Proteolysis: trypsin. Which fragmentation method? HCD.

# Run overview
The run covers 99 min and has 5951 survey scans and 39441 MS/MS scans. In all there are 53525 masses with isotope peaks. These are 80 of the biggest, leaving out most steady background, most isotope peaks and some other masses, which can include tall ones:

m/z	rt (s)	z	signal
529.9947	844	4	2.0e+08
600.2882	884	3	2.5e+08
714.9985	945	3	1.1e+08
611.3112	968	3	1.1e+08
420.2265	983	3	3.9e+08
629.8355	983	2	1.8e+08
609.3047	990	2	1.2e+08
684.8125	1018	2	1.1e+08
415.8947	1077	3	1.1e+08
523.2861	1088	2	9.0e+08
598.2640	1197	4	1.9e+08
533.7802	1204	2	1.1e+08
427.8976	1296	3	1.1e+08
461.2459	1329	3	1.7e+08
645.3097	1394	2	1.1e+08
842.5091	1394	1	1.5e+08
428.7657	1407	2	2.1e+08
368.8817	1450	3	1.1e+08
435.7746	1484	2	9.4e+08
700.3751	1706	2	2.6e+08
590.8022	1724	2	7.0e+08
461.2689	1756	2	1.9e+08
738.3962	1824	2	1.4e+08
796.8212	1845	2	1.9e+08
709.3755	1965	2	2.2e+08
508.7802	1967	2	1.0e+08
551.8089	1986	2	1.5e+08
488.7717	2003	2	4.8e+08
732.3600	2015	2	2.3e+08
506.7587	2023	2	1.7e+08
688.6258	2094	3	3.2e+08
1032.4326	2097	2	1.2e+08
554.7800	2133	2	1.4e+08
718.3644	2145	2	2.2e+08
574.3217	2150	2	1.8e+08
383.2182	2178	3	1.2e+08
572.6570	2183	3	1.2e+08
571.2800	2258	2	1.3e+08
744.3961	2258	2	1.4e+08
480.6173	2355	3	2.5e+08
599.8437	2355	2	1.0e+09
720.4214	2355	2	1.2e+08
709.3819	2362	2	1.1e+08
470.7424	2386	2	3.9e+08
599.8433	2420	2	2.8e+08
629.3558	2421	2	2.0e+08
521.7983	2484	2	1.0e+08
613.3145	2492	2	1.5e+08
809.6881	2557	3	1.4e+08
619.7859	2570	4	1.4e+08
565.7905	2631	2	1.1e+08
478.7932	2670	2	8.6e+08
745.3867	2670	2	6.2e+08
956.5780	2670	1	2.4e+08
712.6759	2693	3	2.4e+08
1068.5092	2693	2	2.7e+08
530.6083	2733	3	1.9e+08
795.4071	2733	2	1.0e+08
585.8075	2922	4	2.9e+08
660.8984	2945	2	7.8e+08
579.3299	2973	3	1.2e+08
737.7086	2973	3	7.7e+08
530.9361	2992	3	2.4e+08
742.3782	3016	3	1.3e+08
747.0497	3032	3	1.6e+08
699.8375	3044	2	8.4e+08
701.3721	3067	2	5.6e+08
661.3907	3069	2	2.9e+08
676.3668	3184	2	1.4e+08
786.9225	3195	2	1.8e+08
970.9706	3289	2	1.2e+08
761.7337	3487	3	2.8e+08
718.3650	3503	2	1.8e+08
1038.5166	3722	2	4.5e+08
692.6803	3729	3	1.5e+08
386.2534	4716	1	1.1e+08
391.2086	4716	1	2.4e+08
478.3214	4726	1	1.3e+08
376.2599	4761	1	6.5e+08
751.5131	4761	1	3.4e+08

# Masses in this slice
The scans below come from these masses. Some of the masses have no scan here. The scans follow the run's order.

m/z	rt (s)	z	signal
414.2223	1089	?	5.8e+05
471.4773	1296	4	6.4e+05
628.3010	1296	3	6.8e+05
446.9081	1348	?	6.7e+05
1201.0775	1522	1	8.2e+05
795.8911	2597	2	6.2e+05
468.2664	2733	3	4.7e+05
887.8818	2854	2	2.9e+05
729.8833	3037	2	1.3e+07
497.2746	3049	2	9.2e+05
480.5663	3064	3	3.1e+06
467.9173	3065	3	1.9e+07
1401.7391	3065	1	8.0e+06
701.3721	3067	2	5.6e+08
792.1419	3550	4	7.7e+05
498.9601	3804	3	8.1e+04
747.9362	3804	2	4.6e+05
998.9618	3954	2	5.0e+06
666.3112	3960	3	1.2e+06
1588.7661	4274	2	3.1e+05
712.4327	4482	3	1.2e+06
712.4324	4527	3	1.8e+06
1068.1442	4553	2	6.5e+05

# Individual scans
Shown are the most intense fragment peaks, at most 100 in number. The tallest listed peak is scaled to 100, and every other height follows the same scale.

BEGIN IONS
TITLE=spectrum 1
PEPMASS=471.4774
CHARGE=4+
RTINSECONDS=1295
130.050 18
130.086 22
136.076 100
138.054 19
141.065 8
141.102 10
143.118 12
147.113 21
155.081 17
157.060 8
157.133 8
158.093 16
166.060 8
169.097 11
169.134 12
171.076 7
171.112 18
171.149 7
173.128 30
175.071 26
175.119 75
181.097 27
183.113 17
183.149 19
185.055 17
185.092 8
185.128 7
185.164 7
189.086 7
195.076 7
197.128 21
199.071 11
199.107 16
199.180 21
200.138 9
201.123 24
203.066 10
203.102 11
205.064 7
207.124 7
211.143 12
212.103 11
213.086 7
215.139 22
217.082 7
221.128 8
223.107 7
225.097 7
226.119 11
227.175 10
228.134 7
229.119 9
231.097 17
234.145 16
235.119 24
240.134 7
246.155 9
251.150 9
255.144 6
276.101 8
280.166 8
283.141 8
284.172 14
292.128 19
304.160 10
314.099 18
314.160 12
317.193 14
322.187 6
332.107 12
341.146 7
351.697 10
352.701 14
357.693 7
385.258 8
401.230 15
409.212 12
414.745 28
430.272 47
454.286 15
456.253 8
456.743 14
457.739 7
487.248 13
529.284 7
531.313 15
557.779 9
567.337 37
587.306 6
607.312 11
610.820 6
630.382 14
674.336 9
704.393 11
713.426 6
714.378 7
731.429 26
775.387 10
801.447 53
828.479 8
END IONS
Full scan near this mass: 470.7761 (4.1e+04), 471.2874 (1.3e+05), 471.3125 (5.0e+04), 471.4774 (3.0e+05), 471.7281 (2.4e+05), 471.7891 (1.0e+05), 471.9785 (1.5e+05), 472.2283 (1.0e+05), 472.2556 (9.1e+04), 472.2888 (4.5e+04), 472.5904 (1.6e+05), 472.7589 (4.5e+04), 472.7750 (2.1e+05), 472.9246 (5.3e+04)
Ranking:
#1 DSEIAM(+15.99)GAYQPHHLAAR - firm
Fragment annotation: 175.119 = y1; 246.155 = y2; 317.193 = y3; 430.272 = y4; 567.337 = y5; 284.172 = y5++; 704.393 = y6; 352.701 = y6++; 801.447 = y7; 401.230 = y7++; 610.820 = y11++; 203.066 = b2; 332.107 = b3; 158.093 = y1-NH3; 456.743 = y8-NH3++; 185.055 = b2-H2O; 314.099 = b3-H2O; 175.071 = a2; 276.101 = internal AM(+15.99)G; 292.128 = internal GAY; 322.187 = internal HLA; 136.076 = immonium Y

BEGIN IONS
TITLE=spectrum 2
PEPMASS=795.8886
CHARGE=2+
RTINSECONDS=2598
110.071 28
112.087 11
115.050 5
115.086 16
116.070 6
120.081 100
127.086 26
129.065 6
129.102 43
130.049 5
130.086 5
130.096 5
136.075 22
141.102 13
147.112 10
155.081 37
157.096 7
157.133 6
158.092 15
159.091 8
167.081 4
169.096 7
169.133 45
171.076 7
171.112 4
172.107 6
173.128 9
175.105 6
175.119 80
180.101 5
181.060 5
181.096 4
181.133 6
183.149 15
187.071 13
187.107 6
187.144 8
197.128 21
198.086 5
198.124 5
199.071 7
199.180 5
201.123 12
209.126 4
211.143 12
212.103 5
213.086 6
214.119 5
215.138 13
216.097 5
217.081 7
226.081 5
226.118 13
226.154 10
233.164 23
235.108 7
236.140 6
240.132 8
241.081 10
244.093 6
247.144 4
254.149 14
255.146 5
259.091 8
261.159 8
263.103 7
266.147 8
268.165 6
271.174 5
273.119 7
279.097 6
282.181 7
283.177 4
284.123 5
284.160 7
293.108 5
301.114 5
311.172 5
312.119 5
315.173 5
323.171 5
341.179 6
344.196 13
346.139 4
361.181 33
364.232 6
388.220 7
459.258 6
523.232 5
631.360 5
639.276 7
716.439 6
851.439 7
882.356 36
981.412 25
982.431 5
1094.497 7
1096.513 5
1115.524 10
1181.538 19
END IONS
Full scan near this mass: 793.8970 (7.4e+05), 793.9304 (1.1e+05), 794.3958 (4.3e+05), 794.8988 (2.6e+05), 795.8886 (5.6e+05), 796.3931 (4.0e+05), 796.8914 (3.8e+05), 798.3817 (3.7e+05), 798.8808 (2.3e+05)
Ranking:
#1 GVGPVSLVGGEYDADR - firm
Fragment annotation: 175.119 = y1; 361.181 = y3; 639.276 = y5; 882.356 = y8; 981.412 = y9; 1094.497 = y10; 1181.538 = y11; 157.096 = b2; 214.119 = b3; 311.172 = b4; 158.092 = y1-NH3; 273.119 = y2-NH3; 129.102 = a2; 283.177 = a4; 226.081 = internal GGE-H2O; 244.093 = internal GGE; 254.149 = internal VGP; 266.147 = internal PVS-H2O; 284.160 = internal PVS; 341.179 = internal GPVS; 112.087 = immonium R-NH3; 136.075 = immonium Y

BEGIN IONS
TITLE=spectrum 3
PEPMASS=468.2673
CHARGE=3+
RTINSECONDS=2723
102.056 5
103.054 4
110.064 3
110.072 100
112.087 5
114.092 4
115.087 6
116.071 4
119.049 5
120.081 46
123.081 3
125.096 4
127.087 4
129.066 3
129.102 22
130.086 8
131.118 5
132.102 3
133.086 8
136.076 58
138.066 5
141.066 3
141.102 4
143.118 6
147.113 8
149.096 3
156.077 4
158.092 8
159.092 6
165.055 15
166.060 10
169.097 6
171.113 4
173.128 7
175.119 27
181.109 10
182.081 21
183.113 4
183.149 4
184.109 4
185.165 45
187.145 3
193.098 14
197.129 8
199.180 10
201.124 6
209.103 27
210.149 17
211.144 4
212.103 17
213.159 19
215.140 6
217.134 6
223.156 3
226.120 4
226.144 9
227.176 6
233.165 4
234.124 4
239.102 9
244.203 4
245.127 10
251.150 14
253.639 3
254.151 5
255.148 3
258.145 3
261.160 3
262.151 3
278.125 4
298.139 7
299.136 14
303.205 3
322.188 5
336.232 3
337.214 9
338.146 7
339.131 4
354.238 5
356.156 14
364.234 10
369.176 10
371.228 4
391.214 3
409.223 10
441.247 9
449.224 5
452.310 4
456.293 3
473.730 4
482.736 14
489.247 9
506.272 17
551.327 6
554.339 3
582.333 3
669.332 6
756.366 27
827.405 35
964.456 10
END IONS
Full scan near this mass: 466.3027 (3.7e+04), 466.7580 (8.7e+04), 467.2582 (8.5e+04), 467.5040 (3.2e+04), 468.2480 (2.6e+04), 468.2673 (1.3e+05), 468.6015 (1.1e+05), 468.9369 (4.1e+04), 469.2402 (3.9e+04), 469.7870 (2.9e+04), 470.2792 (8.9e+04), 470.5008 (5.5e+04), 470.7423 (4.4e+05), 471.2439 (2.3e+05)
Ranking:
#1 IVLLHASYPFSR - firm
Fragment annotation: 175.119 = y1; 262.151 = y2; 409.223 = y3; 506.272 = y4; 253.639 = y4++; 669.332 = y5; 756.366 = y6; 827.405 = y7; 964.456 = y8; 482.736 = y8++; 213.159 = b2; 158.092 = y1-NH3; 245.127 = y2-NH3; 489.247 = y4-NH3; 473.730 = y8-H2O++; 185.165 = a2; 181.109 = internal HA-CO; 199.180 = internal LL-CO; 209.103 = internal HA; 223.156 = internal LH-CO; 227.176 = internal LL; 251.150 = internal LH; 322.188 = internal LHA; 364.234 = internal LLH; 110.072 = immonium H; 112.087 = immonium R-NH3; 120.081 = immonium F; 136.076 = immonium Y

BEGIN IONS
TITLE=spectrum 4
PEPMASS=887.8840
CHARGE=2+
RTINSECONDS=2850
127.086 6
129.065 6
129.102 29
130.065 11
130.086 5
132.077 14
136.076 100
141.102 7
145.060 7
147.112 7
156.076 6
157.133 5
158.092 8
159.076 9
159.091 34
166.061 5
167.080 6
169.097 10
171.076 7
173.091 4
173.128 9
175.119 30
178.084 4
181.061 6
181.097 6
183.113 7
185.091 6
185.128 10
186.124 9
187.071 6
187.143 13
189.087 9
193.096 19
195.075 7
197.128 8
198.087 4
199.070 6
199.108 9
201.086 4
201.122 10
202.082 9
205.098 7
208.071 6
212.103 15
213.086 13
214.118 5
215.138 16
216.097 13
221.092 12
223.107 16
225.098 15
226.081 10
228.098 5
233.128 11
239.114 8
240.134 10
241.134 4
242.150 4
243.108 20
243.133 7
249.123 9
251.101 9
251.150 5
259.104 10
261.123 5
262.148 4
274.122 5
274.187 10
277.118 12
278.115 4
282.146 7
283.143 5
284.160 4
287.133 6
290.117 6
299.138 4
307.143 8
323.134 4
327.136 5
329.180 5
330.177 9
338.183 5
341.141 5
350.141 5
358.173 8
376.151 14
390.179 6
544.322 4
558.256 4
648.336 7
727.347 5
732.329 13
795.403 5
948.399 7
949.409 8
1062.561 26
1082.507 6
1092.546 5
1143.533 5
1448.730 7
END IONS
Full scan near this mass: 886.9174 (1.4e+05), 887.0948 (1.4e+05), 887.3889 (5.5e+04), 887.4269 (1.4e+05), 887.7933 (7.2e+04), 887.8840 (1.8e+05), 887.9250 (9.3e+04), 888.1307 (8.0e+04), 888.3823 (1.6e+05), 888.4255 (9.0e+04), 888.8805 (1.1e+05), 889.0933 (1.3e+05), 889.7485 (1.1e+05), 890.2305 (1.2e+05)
Ranking: unknown

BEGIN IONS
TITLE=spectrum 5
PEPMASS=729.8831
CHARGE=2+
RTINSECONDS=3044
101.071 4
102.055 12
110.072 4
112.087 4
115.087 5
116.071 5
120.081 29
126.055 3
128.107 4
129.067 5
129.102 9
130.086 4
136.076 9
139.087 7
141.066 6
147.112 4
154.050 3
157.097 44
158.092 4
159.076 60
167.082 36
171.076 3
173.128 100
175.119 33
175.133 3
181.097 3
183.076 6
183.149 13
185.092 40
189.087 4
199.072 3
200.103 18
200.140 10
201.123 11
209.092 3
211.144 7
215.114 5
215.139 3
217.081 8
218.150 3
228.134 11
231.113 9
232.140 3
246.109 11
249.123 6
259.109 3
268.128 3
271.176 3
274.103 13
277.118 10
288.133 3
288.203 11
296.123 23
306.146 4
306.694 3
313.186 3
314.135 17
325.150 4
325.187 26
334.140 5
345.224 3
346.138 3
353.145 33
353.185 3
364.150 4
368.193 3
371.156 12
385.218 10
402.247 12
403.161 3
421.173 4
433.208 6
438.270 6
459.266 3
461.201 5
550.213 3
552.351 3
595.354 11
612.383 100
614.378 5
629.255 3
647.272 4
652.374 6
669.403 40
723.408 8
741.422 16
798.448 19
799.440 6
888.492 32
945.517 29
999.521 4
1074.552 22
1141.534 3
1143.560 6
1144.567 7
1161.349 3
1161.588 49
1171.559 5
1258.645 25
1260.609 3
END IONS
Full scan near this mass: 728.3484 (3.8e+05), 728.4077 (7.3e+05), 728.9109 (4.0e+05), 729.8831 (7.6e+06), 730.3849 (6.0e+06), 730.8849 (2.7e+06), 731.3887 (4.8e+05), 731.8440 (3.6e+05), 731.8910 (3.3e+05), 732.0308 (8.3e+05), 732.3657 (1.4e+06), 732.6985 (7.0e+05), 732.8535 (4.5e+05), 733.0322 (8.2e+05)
Ranking:
#1 SLPSE(+57.02)FEPINLR - fair
Fragment annotation: 175.119 = y1; 288.203 = y2; 402.247 = y3; 612.383 = y5; 741.422 = y6; 888.492 = y7; 1074.552 = y8; 1161.588 = y9; 1258.645 = y10; 201.123 = b2; 1171.559 = b10; 158.092 = y1-NH3; 271.176 = y2-NH3; 385.218 = y3-NH3; 595.354 = y5-NH3; 723.408 = y6-H2O; 1144.567 = y9-NH3; 173.128 = a2; 1143.560 = a10; 157.097 = internal PS-CO; 167.082 = internal PS-H2O; 183.149 = internal LP-CO; 185.092 = internal PS; 200.140 = internal IN-CO; 211.144 = internal LP; 228.134 = internal IN; 246.109 = internal SE(+57.02)-CO; 249.123 = internal FE-CO; 259.109 = internal FE-H2O; 274.103 = internal SE(+57.02); 277.118 = internal FE; 306.146 = internal E(+57.02)F-CO; 325.187 = internal PIN; 334.140 = internal E(+57.02)F; 353.145 = internal PSE(+57.02)-H2O; 371.156 = internal PSE(+57.02); 403.161 = internal SE(+57.02)F-H2O; 421.173 = internal SE(+57.02)F; 438.270 = internal PINL; 550.213 = internal SE(+57.02)FE; 102.055 = immonium E; 112.087 = immonium R-NH3; 120.081 = immonium F

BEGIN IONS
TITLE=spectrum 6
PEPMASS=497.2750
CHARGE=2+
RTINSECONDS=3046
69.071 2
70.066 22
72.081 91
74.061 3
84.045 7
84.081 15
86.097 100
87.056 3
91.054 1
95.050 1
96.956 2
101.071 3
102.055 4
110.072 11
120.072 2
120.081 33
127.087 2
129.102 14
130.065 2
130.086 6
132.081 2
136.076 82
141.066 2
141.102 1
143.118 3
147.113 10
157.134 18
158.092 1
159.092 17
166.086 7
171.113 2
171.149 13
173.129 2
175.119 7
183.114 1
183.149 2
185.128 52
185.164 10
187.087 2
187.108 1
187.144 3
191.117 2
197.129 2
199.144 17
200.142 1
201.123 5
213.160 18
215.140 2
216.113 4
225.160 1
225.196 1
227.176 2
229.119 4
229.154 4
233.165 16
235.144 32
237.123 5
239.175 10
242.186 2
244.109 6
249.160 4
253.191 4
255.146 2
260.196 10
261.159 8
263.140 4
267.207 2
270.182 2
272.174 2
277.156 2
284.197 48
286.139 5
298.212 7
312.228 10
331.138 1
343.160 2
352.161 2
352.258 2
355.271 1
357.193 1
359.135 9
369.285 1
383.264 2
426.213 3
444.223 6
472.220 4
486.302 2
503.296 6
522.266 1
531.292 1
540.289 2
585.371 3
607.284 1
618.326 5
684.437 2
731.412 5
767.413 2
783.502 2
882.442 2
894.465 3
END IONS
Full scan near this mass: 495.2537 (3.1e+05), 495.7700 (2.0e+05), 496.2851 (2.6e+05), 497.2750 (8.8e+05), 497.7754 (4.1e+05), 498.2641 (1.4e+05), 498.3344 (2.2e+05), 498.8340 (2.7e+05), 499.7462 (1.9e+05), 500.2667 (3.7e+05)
Ranking:
#1 VYLDGWLK - firm
Fragment annotation: 147.113 = y1; 260.196 = y2; 503.296 = y4; 618.326 = y5; 731.412 = y6; 894.465 = y7; 263.140 = b2; 129.102 = y1-H2O; 130.086 = y1-NH3; 242.186 = y2-H2O; 235.144 = a2; 201.123 = internal LD-CO; 216.113 = internal GW-CO; 229.119 = internal LD; 244.109 = internal GW; 249.160 = internal YL-CO; 277.156 = internal YL; 286.139 = internal LDG; 357.193 = internal GWL; 359.135 = internal DGW; 472.220 = internal LDGW; 72.081 = immonium V; 84.081 = immonium K-NH3; 86.097 = immonium L/I; 136.076 = immonium Y; 159.092 = immonium W

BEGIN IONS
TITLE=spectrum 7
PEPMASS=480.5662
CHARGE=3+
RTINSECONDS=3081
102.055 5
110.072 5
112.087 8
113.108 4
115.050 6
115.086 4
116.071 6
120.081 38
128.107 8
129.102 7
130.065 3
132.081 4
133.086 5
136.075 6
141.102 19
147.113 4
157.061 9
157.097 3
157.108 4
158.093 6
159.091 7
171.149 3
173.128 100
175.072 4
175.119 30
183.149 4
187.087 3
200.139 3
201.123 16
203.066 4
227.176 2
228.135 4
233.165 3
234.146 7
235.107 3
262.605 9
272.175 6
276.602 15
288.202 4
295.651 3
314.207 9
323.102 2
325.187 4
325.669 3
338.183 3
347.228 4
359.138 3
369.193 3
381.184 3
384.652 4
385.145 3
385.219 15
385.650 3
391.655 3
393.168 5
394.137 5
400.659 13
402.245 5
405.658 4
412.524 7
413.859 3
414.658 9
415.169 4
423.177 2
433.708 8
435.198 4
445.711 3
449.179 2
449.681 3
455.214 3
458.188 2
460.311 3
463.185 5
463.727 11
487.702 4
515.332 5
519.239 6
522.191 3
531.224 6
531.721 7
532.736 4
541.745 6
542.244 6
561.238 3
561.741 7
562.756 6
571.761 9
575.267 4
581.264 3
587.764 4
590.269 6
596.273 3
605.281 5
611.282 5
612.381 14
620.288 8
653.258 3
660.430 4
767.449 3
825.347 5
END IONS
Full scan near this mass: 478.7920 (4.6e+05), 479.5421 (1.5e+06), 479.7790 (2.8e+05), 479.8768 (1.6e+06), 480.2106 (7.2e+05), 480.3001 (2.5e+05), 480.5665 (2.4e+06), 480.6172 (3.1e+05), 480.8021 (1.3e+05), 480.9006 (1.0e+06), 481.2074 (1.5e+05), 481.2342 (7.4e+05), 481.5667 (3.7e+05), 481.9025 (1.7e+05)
Ranking:
#1 SLPSEFEPINLR, carrying a calcium ion in place of two protons (+37.947 Da) at an undetermined site - good
Fragment annotation: 175.119 = y1; 288.202 = y2; 402.245 = y3; 515.332 = y4; 612.381 = y5; 463.727 = y7++; 571.761 = y9++; 620.288 = y10++; 413.859 = y10+++; 201.123 = b2; 157.108 = y1-H2O; 158.093 = y1-NH3; 385.219 = y3-NH3; 381.184 = y6-H2O++; 455.214 = y7-NH3++; 519.239 = y8-H2O++; 562.756 = y9-H2O++; 611.282 = y10-H2O++; 173.128 = a2; 200.139 = internal IN-CO; 228.135 = internal IN; 325.187 = internal PIN; 102.055 = immonium E; 112.087 = immonium R-NH3; 120.081 = immonium F

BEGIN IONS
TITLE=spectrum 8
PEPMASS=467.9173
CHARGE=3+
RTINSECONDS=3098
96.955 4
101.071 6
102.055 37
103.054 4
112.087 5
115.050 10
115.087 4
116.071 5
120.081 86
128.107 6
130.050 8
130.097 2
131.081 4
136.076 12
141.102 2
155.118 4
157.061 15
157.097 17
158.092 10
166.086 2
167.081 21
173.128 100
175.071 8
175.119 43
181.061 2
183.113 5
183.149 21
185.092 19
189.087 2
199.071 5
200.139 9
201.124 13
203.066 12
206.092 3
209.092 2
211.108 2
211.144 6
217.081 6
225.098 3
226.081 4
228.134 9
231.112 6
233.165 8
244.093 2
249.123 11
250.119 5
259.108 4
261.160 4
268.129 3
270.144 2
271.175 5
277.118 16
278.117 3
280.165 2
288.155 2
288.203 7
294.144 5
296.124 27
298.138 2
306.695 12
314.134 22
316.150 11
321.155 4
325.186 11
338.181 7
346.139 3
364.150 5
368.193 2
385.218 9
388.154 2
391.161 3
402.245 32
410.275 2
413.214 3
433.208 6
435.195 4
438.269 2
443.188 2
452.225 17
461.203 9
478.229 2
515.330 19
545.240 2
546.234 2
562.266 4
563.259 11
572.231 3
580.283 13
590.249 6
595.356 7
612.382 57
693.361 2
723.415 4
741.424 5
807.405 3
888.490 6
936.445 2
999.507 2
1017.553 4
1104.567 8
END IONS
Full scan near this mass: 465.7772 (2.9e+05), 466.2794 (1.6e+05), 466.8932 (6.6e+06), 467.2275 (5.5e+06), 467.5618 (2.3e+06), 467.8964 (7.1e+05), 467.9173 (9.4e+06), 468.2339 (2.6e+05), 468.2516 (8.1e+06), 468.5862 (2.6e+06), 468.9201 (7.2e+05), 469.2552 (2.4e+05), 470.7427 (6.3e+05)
Against scan 7, the neutral mass is about 37.95 Da lighter. Shared peaks include scan 7's b2, y1, y2, y3, y4 and y5.
Ranking:
#1 SLPSEFEPINLR - firm
Fragment annotation: 175.119 = y1; 288.203 = y2; 402.245 = y3; 515.330 = y4; 612.382 = y5; 306.695 = y5++; 741.424 = y6; 888.490 = y7; 1104.567 = y9; 201.124 = b2; 158.092 = y1-NH3; 271.175 = y2-NH3; 385.218 = y3-NH3; 595.356 = y5-NH3; 723.415 = y6-H2O; 183.113 = b2-H2O; 280.165 = b3-H2O; 173.128 = a2; 157.097 = internal PS-CO; 167.081 = internal PS-H2O; 183.149 = internal LP-CO; 185.092 = internal PS; 189.087 = internal SE-CO; 199.071 = internal SE-H2O; 200.139 = internal IN-CO; 211.144 = internal LP; 217.081 = internal SE; 228.134 = internal IN; 249.123 = internal EF-CO; 259.108 = internal EF-H2O; 277.118 = internal EF; 296.124 = internal PSE-H2O; 314.134 = internal PSE; 325.186 = internal PIN; 346.139 = internal SEF-H2O; 364.150 = internal SEF; 438.269 = internal PINL; 461.203 = internal PSEF; 590.249 = internal PSEFE; 102.055 = immonium E; 112.087 = immonium R-NH3; 120.081 = immonium F
Probable second peptide in the scan: SDLFENLQNYR/3 at m/z 466.89, with 203.066 = b2; 316.150 = b3; 338.181 = y2; 452.225 = y3; 580.283 = y4; 807.405 = y6

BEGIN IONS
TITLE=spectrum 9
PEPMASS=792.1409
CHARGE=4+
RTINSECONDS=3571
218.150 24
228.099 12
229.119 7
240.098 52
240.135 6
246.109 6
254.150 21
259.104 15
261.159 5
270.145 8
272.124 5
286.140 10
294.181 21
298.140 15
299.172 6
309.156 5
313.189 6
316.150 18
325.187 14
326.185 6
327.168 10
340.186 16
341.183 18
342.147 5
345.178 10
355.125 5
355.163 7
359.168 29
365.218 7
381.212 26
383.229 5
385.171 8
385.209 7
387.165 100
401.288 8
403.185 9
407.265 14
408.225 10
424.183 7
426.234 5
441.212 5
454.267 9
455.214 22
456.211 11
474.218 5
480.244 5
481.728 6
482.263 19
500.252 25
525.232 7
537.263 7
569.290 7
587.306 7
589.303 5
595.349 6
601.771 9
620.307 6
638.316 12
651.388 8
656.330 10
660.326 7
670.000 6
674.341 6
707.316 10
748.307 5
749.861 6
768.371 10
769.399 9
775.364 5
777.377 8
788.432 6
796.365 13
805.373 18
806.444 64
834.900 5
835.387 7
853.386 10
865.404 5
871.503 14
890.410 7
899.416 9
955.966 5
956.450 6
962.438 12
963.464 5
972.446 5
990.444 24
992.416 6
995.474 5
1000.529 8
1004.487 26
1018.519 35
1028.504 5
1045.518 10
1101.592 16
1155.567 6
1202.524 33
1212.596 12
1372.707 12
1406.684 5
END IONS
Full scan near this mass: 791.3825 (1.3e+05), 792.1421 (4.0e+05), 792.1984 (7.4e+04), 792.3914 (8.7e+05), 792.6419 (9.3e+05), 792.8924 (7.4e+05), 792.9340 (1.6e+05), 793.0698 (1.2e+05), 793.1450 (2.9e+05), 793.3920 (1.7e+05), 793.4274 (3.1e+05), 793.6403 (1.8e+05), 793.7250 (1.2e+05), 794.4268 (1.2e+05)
Ranking:
#1 LSASLDSISNGIPLEDFGHGHPDPNLTYAK - firm
Fragment annotation: 218.150 = y2; 381.212 = y3; 482.263 = y4; 595.349 = y5; 806.444 = y7; 1018.519 = y9; 1155.567 = y10; 1212.596 = y11; 1406.684 = y13; 777.377 = y14++; 834.900 = y15++; 899.416 = y16++; 955.966 = y17++; 1004.487 = y18++; 670.000 = y18+++; 587.306 = b6; 674.341 = b7; 1045.518 = b11; 788.432 = y7-H2O; 1000.529 = y9-H2O; 768.371 = y14-H2O++; 890.410 = y16-H2O++; 995.474 = y18-H2O++; 254.150 = b3-H2O; 341.183 = b4-H2O; 454.267 = b5-H2O; 569.290 = b6-H2O; 656.330 = b7-H2O; 769.399 = b8-H2O; 1028.504 = b11-NH3; 228.099 = internal SAS-H2O; 246.109 = internal SAS; 259.104 = internal SNG; 298.140 = internal SLD-H2O; 316.150 = internal SLD; 325.187 = internal PNL; 340.186 = internal PLE; 403.185 = internal SLDS; 424.183 = internal PDPN; 426.234 = internal PNLT; 455.214 = internal PLED; 589.303 = internal PNLTY; 638.316 = internal PDPNLT

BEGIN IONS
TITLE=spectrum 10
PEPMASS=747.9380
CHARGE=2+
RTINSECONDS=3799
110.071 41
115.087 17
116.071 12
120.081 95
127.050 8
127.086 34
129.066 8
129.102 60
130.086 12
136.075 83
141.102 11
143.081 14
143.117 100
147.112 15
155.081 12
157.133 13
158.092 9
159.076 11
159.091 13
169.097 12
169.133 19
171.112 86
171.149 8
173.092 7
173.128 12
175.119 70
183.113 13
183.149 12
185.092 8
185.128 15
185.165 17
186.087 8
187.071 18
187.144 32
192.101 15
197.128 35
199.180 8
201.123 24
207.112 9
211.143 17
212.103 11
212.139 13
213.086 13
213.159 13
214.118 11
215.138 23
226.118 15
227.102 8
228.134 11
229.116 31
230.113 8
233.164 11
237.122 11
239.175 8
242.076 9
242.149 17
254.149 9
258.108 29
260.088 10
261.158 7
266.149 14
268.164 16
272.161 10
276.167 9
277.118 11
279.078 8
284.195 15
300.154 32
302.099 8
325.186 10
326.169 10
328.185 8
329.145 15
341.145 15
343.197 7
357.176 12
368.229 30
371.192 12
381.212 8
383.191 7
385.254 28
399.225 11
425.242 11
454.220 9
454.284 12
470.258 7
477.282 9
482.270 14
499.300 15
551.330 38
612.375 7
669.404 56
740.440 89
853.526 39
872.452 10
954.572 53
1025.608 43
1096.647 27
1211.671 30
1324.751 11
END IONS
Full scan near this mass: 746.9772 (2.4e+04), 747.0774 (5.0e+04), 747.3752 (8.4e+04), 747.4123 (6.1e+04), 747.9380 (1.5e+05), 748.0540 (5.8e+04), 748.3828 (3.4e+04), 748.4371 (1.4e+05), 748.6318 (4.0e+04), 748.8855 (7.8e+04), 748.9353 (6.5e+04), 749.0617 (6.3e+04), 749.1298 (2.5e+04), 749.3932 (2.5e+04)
Ranking:
#1 AVLDAATIAGLNPLR - firm
Fragment annotation: 175.119 = y1; 385.254 = y3; 499.300 = y4; 612.375 = y5; 669.404 = y6; 740.440 = y7; 853.526 = y8; 954.572 = y9; 1025.608 = y10; 1096.647 = y11; 1211.671 = y12; 1324.751 = y13; 171.112 = b2; 284.195 = b3; 399.225 = b4; 470.258 = b5; 158.092 = y1-NH3; 368.229 = y3-NH3; 482.270 = y4-NH3; 381.212 = b4-H2O; 143.117 = a2; 242.149 = internal IAG; 258.108 = internal DAA; 300.154 = internal LDA; 325.186 = internal LNP; 328.185 = internal VLD; 343.197 = internal TIAG; 371.192 = internal LDAA

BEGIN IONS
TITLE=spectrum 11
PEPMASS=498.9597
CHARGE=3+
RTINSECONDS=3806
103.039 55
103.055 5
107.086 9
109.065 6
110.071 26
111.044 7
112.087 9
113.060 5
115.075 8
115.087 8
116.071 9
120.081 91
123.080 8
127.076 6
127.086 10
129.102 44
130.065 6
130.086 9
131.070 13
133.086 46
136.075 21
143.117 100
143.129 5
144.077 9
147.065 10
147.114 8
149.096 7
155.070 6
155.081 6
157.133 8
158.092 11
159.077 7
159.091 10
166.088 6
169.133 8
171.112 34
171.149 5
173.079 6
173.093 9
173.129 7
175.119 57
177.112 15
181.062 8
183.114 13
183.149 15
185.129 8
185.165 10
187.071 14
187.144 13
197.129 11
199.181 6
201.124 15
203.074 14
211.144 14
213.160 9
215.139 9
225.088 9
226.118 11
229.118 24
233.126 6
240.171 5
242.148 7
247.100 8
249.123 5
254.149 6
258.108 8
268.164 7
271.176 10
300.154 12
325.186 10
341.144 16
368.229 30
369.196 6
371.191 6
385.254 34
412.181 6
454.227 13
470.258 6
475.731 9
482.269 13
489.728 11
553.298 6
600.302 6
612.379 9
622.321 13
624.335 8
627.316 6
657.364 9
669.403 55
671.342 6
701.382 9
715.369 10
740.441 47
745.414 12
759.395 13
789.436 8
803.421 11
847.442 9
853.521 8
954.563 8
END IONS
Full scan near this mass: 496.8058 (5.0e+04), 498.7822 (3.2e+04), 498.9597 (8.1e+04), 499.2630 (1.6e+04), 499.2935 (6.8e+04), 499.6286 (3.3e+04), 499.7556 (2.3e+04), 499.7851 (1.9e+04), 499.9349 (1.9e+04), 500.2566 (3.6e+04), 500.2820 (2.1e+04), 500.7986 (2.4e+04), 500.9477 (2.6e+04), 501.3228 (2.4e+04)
The same neutral mass as scan 10, in a different charge state and at about the same time. The peaks in common include that scan's b5, y1, y3, y5, y6, y7, y8 and y9.
Ranking:
#1 AVLDAATIAGLNPLR - firm
Fragment annotation: 175.119 = y1; 385.254 = y3; 612.379 = y5; 669.403 = y6; 740.441 = y7; 853.521 = y8; 954.563 = y9; 171.112 = b2; 470.258 = b5; 158.092 = y1-NH3; 271.176 = y2-NH3; 368.229 = y3-NH3; 482.269 = y4-NH3; 624.335 = b7-H2O; 143.117 = a2; 242.148 = internal IAG; 258.108 = internal DAA; 300.154 = internal LDA; 325.186 = internal LNP; 371.191 = internal LDAA; 112.087 = immonium R-NH3

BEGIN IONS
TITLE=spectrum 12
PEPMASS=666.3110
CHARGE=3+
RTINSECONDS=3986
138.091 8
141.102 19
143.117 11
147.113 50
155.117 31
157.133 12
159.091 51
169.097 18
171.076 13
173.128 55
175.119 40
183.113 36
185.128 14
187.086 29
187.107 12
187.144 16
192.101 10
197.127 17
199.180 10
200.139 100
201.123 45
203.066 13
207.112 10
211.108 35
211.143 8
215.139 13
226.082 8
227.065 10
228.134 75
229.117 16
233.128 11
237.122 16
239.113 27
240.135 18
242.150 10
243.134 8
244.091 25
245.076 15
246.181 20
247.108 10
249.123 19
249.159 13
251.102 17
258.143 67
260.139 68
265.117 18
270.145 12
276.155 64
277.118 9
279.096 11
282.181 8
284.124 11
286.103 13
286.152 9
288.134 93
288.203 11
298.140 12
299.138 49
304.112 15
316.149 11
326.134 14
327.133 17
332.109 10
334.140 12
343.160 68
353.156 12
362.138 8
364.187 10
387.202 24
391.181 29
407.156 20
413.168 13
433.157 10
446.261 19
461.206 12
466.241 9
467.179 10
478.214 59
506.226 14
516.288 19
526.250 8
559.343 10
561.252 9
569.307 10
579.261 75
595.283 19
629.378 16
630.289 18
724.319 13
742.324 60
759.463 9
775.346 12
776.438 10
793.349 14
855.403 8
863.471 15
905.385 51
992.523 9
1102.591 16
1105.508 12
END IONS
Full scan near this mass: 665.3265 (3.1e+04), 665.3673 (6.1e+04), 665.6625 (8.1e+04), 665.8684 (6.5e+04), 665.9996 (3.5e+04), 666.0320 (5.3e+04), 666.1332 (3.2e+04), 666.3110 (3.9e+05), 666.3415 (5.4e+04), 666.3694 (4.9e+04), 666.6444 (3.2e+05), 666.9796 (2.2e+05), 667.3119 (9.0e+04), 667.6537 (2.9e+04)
Ranking:
#1 TWVQDYVSLYYTSDEK - firm
Fragment annotation: 147.113 = y1; 276.155 = y2; 391.181 = y3; 478.214 = y4; 579.261 = y5; 742.324 = y6; 905.385 = y7; 1105.508 = y9; 855.403 = y14++; 288.134 = b2; 387.202 = b3; 630.289 = b5; 793.349 = b6; 258.143 = y2-H2O; 187.086 = y3-H2O++; 561.252 = y5-H2O; 724.319 = y6-H2O; 775.346 = b6-H2O; 260.139 = a2; 286.103 = internal TSD-H2O; 304.112 = internal TSD; 332.109 = internal SDE; 343.160 = internal VQD; 364.187 = internal SLY; 407.156 = internal QDY; 433.157 = internal TSDE; 467.179 = internal YTSD; 506.226 = internal VQDY; 159.091 = immonium W
Probable second peptide in the scan: THNLEPYFESFINNLR/3 at m/z 665.33, with 175.119 = y1; 239.113 = b2; 288.203 = y2; 353.156 = b3; 466.241 = b4; 516.288 = y4; 595.283 = b5; 776.438 = y6; 863.471 = y7

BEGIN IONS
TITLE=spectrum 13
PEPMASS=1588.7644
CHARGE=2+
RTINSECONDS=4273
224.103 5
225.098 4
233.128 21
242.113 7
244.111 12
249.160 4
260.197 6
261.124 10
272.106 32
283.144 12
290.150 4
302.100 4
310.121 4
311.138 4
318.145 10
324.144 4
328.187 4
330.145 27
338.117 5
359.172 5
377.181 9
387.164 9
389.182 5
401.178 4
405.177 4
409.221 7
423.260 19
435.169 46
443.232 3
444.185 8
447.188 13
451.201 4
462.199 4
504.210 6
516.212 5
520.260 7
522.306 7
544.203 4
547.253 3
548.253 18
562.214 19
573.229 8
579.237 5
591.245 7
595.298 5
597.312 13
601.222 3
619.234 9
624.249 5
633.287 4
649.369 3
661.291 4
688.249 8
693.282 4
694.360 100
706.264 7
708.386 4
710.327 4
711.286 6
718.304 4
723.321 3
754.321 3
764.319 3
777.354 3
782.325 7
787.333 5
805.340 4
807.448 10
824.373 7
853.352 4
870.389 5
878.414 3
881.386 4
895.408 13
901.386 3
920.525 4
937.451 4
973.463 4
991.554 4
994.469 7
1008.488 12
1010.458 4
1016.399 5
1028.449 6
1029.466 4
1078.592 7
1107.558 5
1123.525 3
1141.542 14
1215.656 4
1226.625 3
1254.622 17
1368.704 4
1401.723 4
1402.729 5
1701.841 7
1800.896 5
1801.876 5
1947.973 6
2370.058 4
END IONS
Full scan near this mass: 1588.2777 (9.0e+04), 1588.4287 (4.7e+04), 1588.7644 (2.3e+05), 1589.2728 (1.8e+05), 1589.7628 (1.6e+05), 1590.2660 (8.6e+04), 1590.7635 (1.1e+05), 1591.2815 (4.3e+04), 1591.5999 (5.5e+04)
Ranking:
#1 YFSGPYGEDVIFVANDWHTALIPC(+57.02)YLK isolated at M+1 - good
Fragment annotation: 260.197 = y2; 423.260 = y3; 1078.592 = y9; 1215.656 = y10; 1401.723 = y11; 1701.841 = y14; 1800.896 = y15; 1947.973 = y16; 311.138 = b2; 1016.399 = b9; 754.321 = b7-H2O; 283.144 = a2; 1402.729 = y11 iso1

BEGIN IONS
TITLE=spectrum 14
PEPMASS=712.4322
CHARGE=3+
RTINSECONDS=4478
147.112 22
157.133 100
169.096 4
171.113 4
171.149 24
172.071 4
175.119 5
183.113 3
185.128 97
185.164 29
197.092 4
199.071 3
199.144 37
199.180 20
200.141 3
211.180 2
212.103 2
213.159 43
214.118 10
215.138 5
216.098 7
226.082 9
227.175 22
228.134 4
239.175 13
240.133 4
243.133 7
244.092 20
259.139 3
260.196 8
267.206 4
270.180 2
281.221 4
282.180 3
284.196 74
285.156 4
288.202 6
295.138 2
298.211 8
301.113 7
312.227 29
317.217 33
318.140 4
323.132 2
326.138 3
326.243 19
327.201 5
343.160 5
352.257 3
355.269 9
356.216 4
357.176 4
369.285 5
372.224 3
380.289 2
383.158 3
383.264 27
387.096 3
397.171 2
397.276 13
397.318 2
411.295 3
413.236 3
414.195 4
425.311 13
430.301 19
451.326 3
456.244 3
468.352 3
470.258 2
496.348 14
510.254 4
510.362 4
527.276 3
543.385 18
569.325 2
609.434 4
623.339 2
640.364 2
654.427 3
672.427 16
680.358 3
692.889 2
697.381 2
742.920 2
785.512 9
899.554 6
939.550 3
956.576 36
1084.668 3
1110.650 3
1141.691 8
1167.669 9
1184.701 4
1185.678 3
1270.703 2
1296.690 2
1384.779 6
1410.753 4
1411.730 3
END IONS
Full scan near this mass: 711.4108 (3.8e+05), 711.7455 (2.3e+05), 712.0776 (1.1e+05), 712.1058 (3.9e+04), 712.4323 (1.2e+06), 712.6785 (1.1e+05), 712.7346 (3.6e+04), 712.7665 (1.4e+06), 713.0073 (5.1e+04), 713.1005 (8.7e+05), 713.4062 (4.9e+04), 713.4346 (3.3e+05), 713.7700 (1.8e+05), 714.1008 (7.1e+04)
Ranking: no peptide assigned

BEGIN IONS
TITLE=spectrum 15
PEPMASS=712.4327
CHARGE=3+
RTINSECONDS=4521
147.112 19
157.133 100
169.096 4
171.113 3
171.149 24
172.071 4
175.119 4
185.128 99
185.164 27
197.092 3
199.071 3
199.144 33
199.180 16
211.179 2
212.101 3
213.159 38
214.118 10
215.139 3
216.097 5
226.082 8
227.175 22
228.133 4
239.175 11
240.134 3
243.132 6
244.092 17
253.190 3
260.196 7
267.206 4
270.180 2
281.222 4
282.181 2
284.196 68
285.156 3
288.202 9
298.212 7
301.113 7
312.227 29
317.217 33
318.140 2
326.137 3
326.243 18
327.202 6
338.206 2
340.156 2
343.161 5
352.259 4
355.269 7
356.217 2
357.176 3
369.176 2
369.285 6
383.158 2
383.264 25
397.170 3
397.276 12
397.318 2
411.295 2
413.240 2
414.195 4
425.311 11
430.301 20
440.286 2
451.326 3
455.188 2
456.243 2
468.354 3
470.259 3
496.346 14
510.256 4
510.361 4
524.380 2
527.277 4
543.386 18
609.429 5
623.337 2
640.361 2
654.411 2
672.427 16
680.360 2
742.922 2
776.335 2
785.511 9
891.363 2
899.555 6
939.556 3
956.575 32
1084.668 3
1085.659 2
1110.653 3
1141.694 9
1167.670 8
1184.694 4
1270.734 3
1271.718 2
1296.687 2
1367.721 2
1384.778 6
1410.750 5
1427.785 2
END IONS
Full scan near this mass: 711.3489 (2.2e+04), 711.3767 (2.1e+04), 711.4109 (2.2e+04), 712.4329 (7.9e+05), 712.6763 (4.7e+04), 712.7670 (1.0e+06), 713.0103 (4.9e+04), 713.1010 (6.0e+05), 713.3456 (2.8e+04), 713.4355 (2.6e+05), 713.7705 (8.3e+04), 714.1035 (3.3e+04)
Ranking: unknown

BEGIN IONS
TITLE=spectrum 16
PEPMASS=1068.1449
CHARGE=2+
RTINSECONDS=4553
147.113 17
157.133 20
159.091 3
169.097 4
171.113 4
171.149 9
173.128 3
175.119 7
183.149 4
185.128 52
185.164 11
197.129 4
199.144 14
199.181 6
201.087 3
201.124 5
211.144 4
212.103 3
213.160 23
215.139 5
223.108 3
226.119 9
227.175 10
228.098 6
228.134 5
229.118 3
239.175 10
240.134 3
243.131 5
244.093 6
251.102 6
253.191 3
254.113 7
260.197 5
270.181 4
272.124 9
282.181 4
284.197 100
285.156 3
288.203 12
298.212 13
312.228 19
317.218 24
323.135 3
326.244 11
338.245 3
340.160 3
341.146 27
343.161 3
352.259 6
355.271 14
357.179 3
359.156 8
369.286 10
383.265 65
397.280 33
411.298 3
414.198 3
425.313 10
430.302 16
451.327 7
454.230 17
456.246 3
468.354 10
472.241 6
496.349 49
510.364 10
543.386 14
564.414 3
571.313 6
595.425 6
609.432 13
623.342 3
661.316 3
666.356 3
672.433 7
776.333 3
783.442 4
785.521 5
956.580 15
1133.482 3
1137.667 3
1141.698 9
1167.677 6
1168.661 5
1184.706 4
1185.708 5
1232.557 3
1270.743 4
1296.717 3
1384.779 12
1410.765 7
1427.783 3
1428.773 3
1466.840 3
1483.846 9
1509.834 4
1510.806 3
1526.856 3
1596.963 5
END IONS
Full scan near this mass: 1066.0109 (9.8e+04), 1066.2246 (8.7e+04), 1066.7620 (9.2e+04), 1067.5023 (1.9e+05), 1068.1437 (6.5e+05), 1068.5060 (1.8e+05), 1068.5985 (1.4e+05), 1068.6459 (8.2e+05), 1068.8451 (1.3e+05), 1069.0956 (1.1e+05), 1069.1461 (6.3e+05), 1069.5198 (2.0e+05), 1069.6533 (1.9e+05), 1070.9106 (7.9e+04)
Ranking: no peptide assigned

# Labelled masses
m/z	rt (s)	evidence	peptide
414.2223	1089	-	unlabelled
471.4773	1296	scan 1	DSEIAM(+15.99)GAYQPHHLAAR
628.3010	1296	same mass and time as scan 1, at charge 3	DSEIAM(+15.99)GAYQPHHLAAR
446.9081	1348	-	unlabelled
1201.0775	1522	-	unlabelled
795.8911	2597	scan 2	GVGPVSLVGGEYDADR
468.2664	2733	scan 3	IVLLHASYPFSR
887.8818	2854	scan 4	unlabelled
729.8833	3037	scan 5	SLPSE(+57.02)FEPINLR (uncertain)
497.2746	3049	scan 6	VYLDGWLK
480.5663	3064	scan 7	SLPSEFEPINLR and a calcium ion in place of two protons (+37.947 Da), position not fixed by the fragments
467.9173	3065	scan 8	SLPSEFEPINLR
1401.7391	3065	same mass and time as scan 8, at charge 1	SLPSEFEPINLR
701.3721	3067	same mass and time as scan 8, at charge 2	SLPSEFEPINLR
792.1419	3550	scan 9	LSASLDSISNGIPLEDFGHGHPDPNLTYAK
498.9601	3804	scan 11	AVLDAATIAGLNPLR
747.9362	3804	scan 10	AVLDAATIAGLNPLR
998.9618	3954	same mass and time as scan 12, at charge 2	TWVQDYVSLYYTSDEK
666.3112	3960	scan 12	TWVQDYVSLYYTSDEK
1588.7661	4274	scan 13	YFSGPYGEDVIFVANDWHTALIPC(+57.02)YLK isolated at M+1
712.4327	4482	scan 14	unlabelled
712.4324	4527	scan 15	unlabelled
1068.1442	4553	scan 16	unlabelled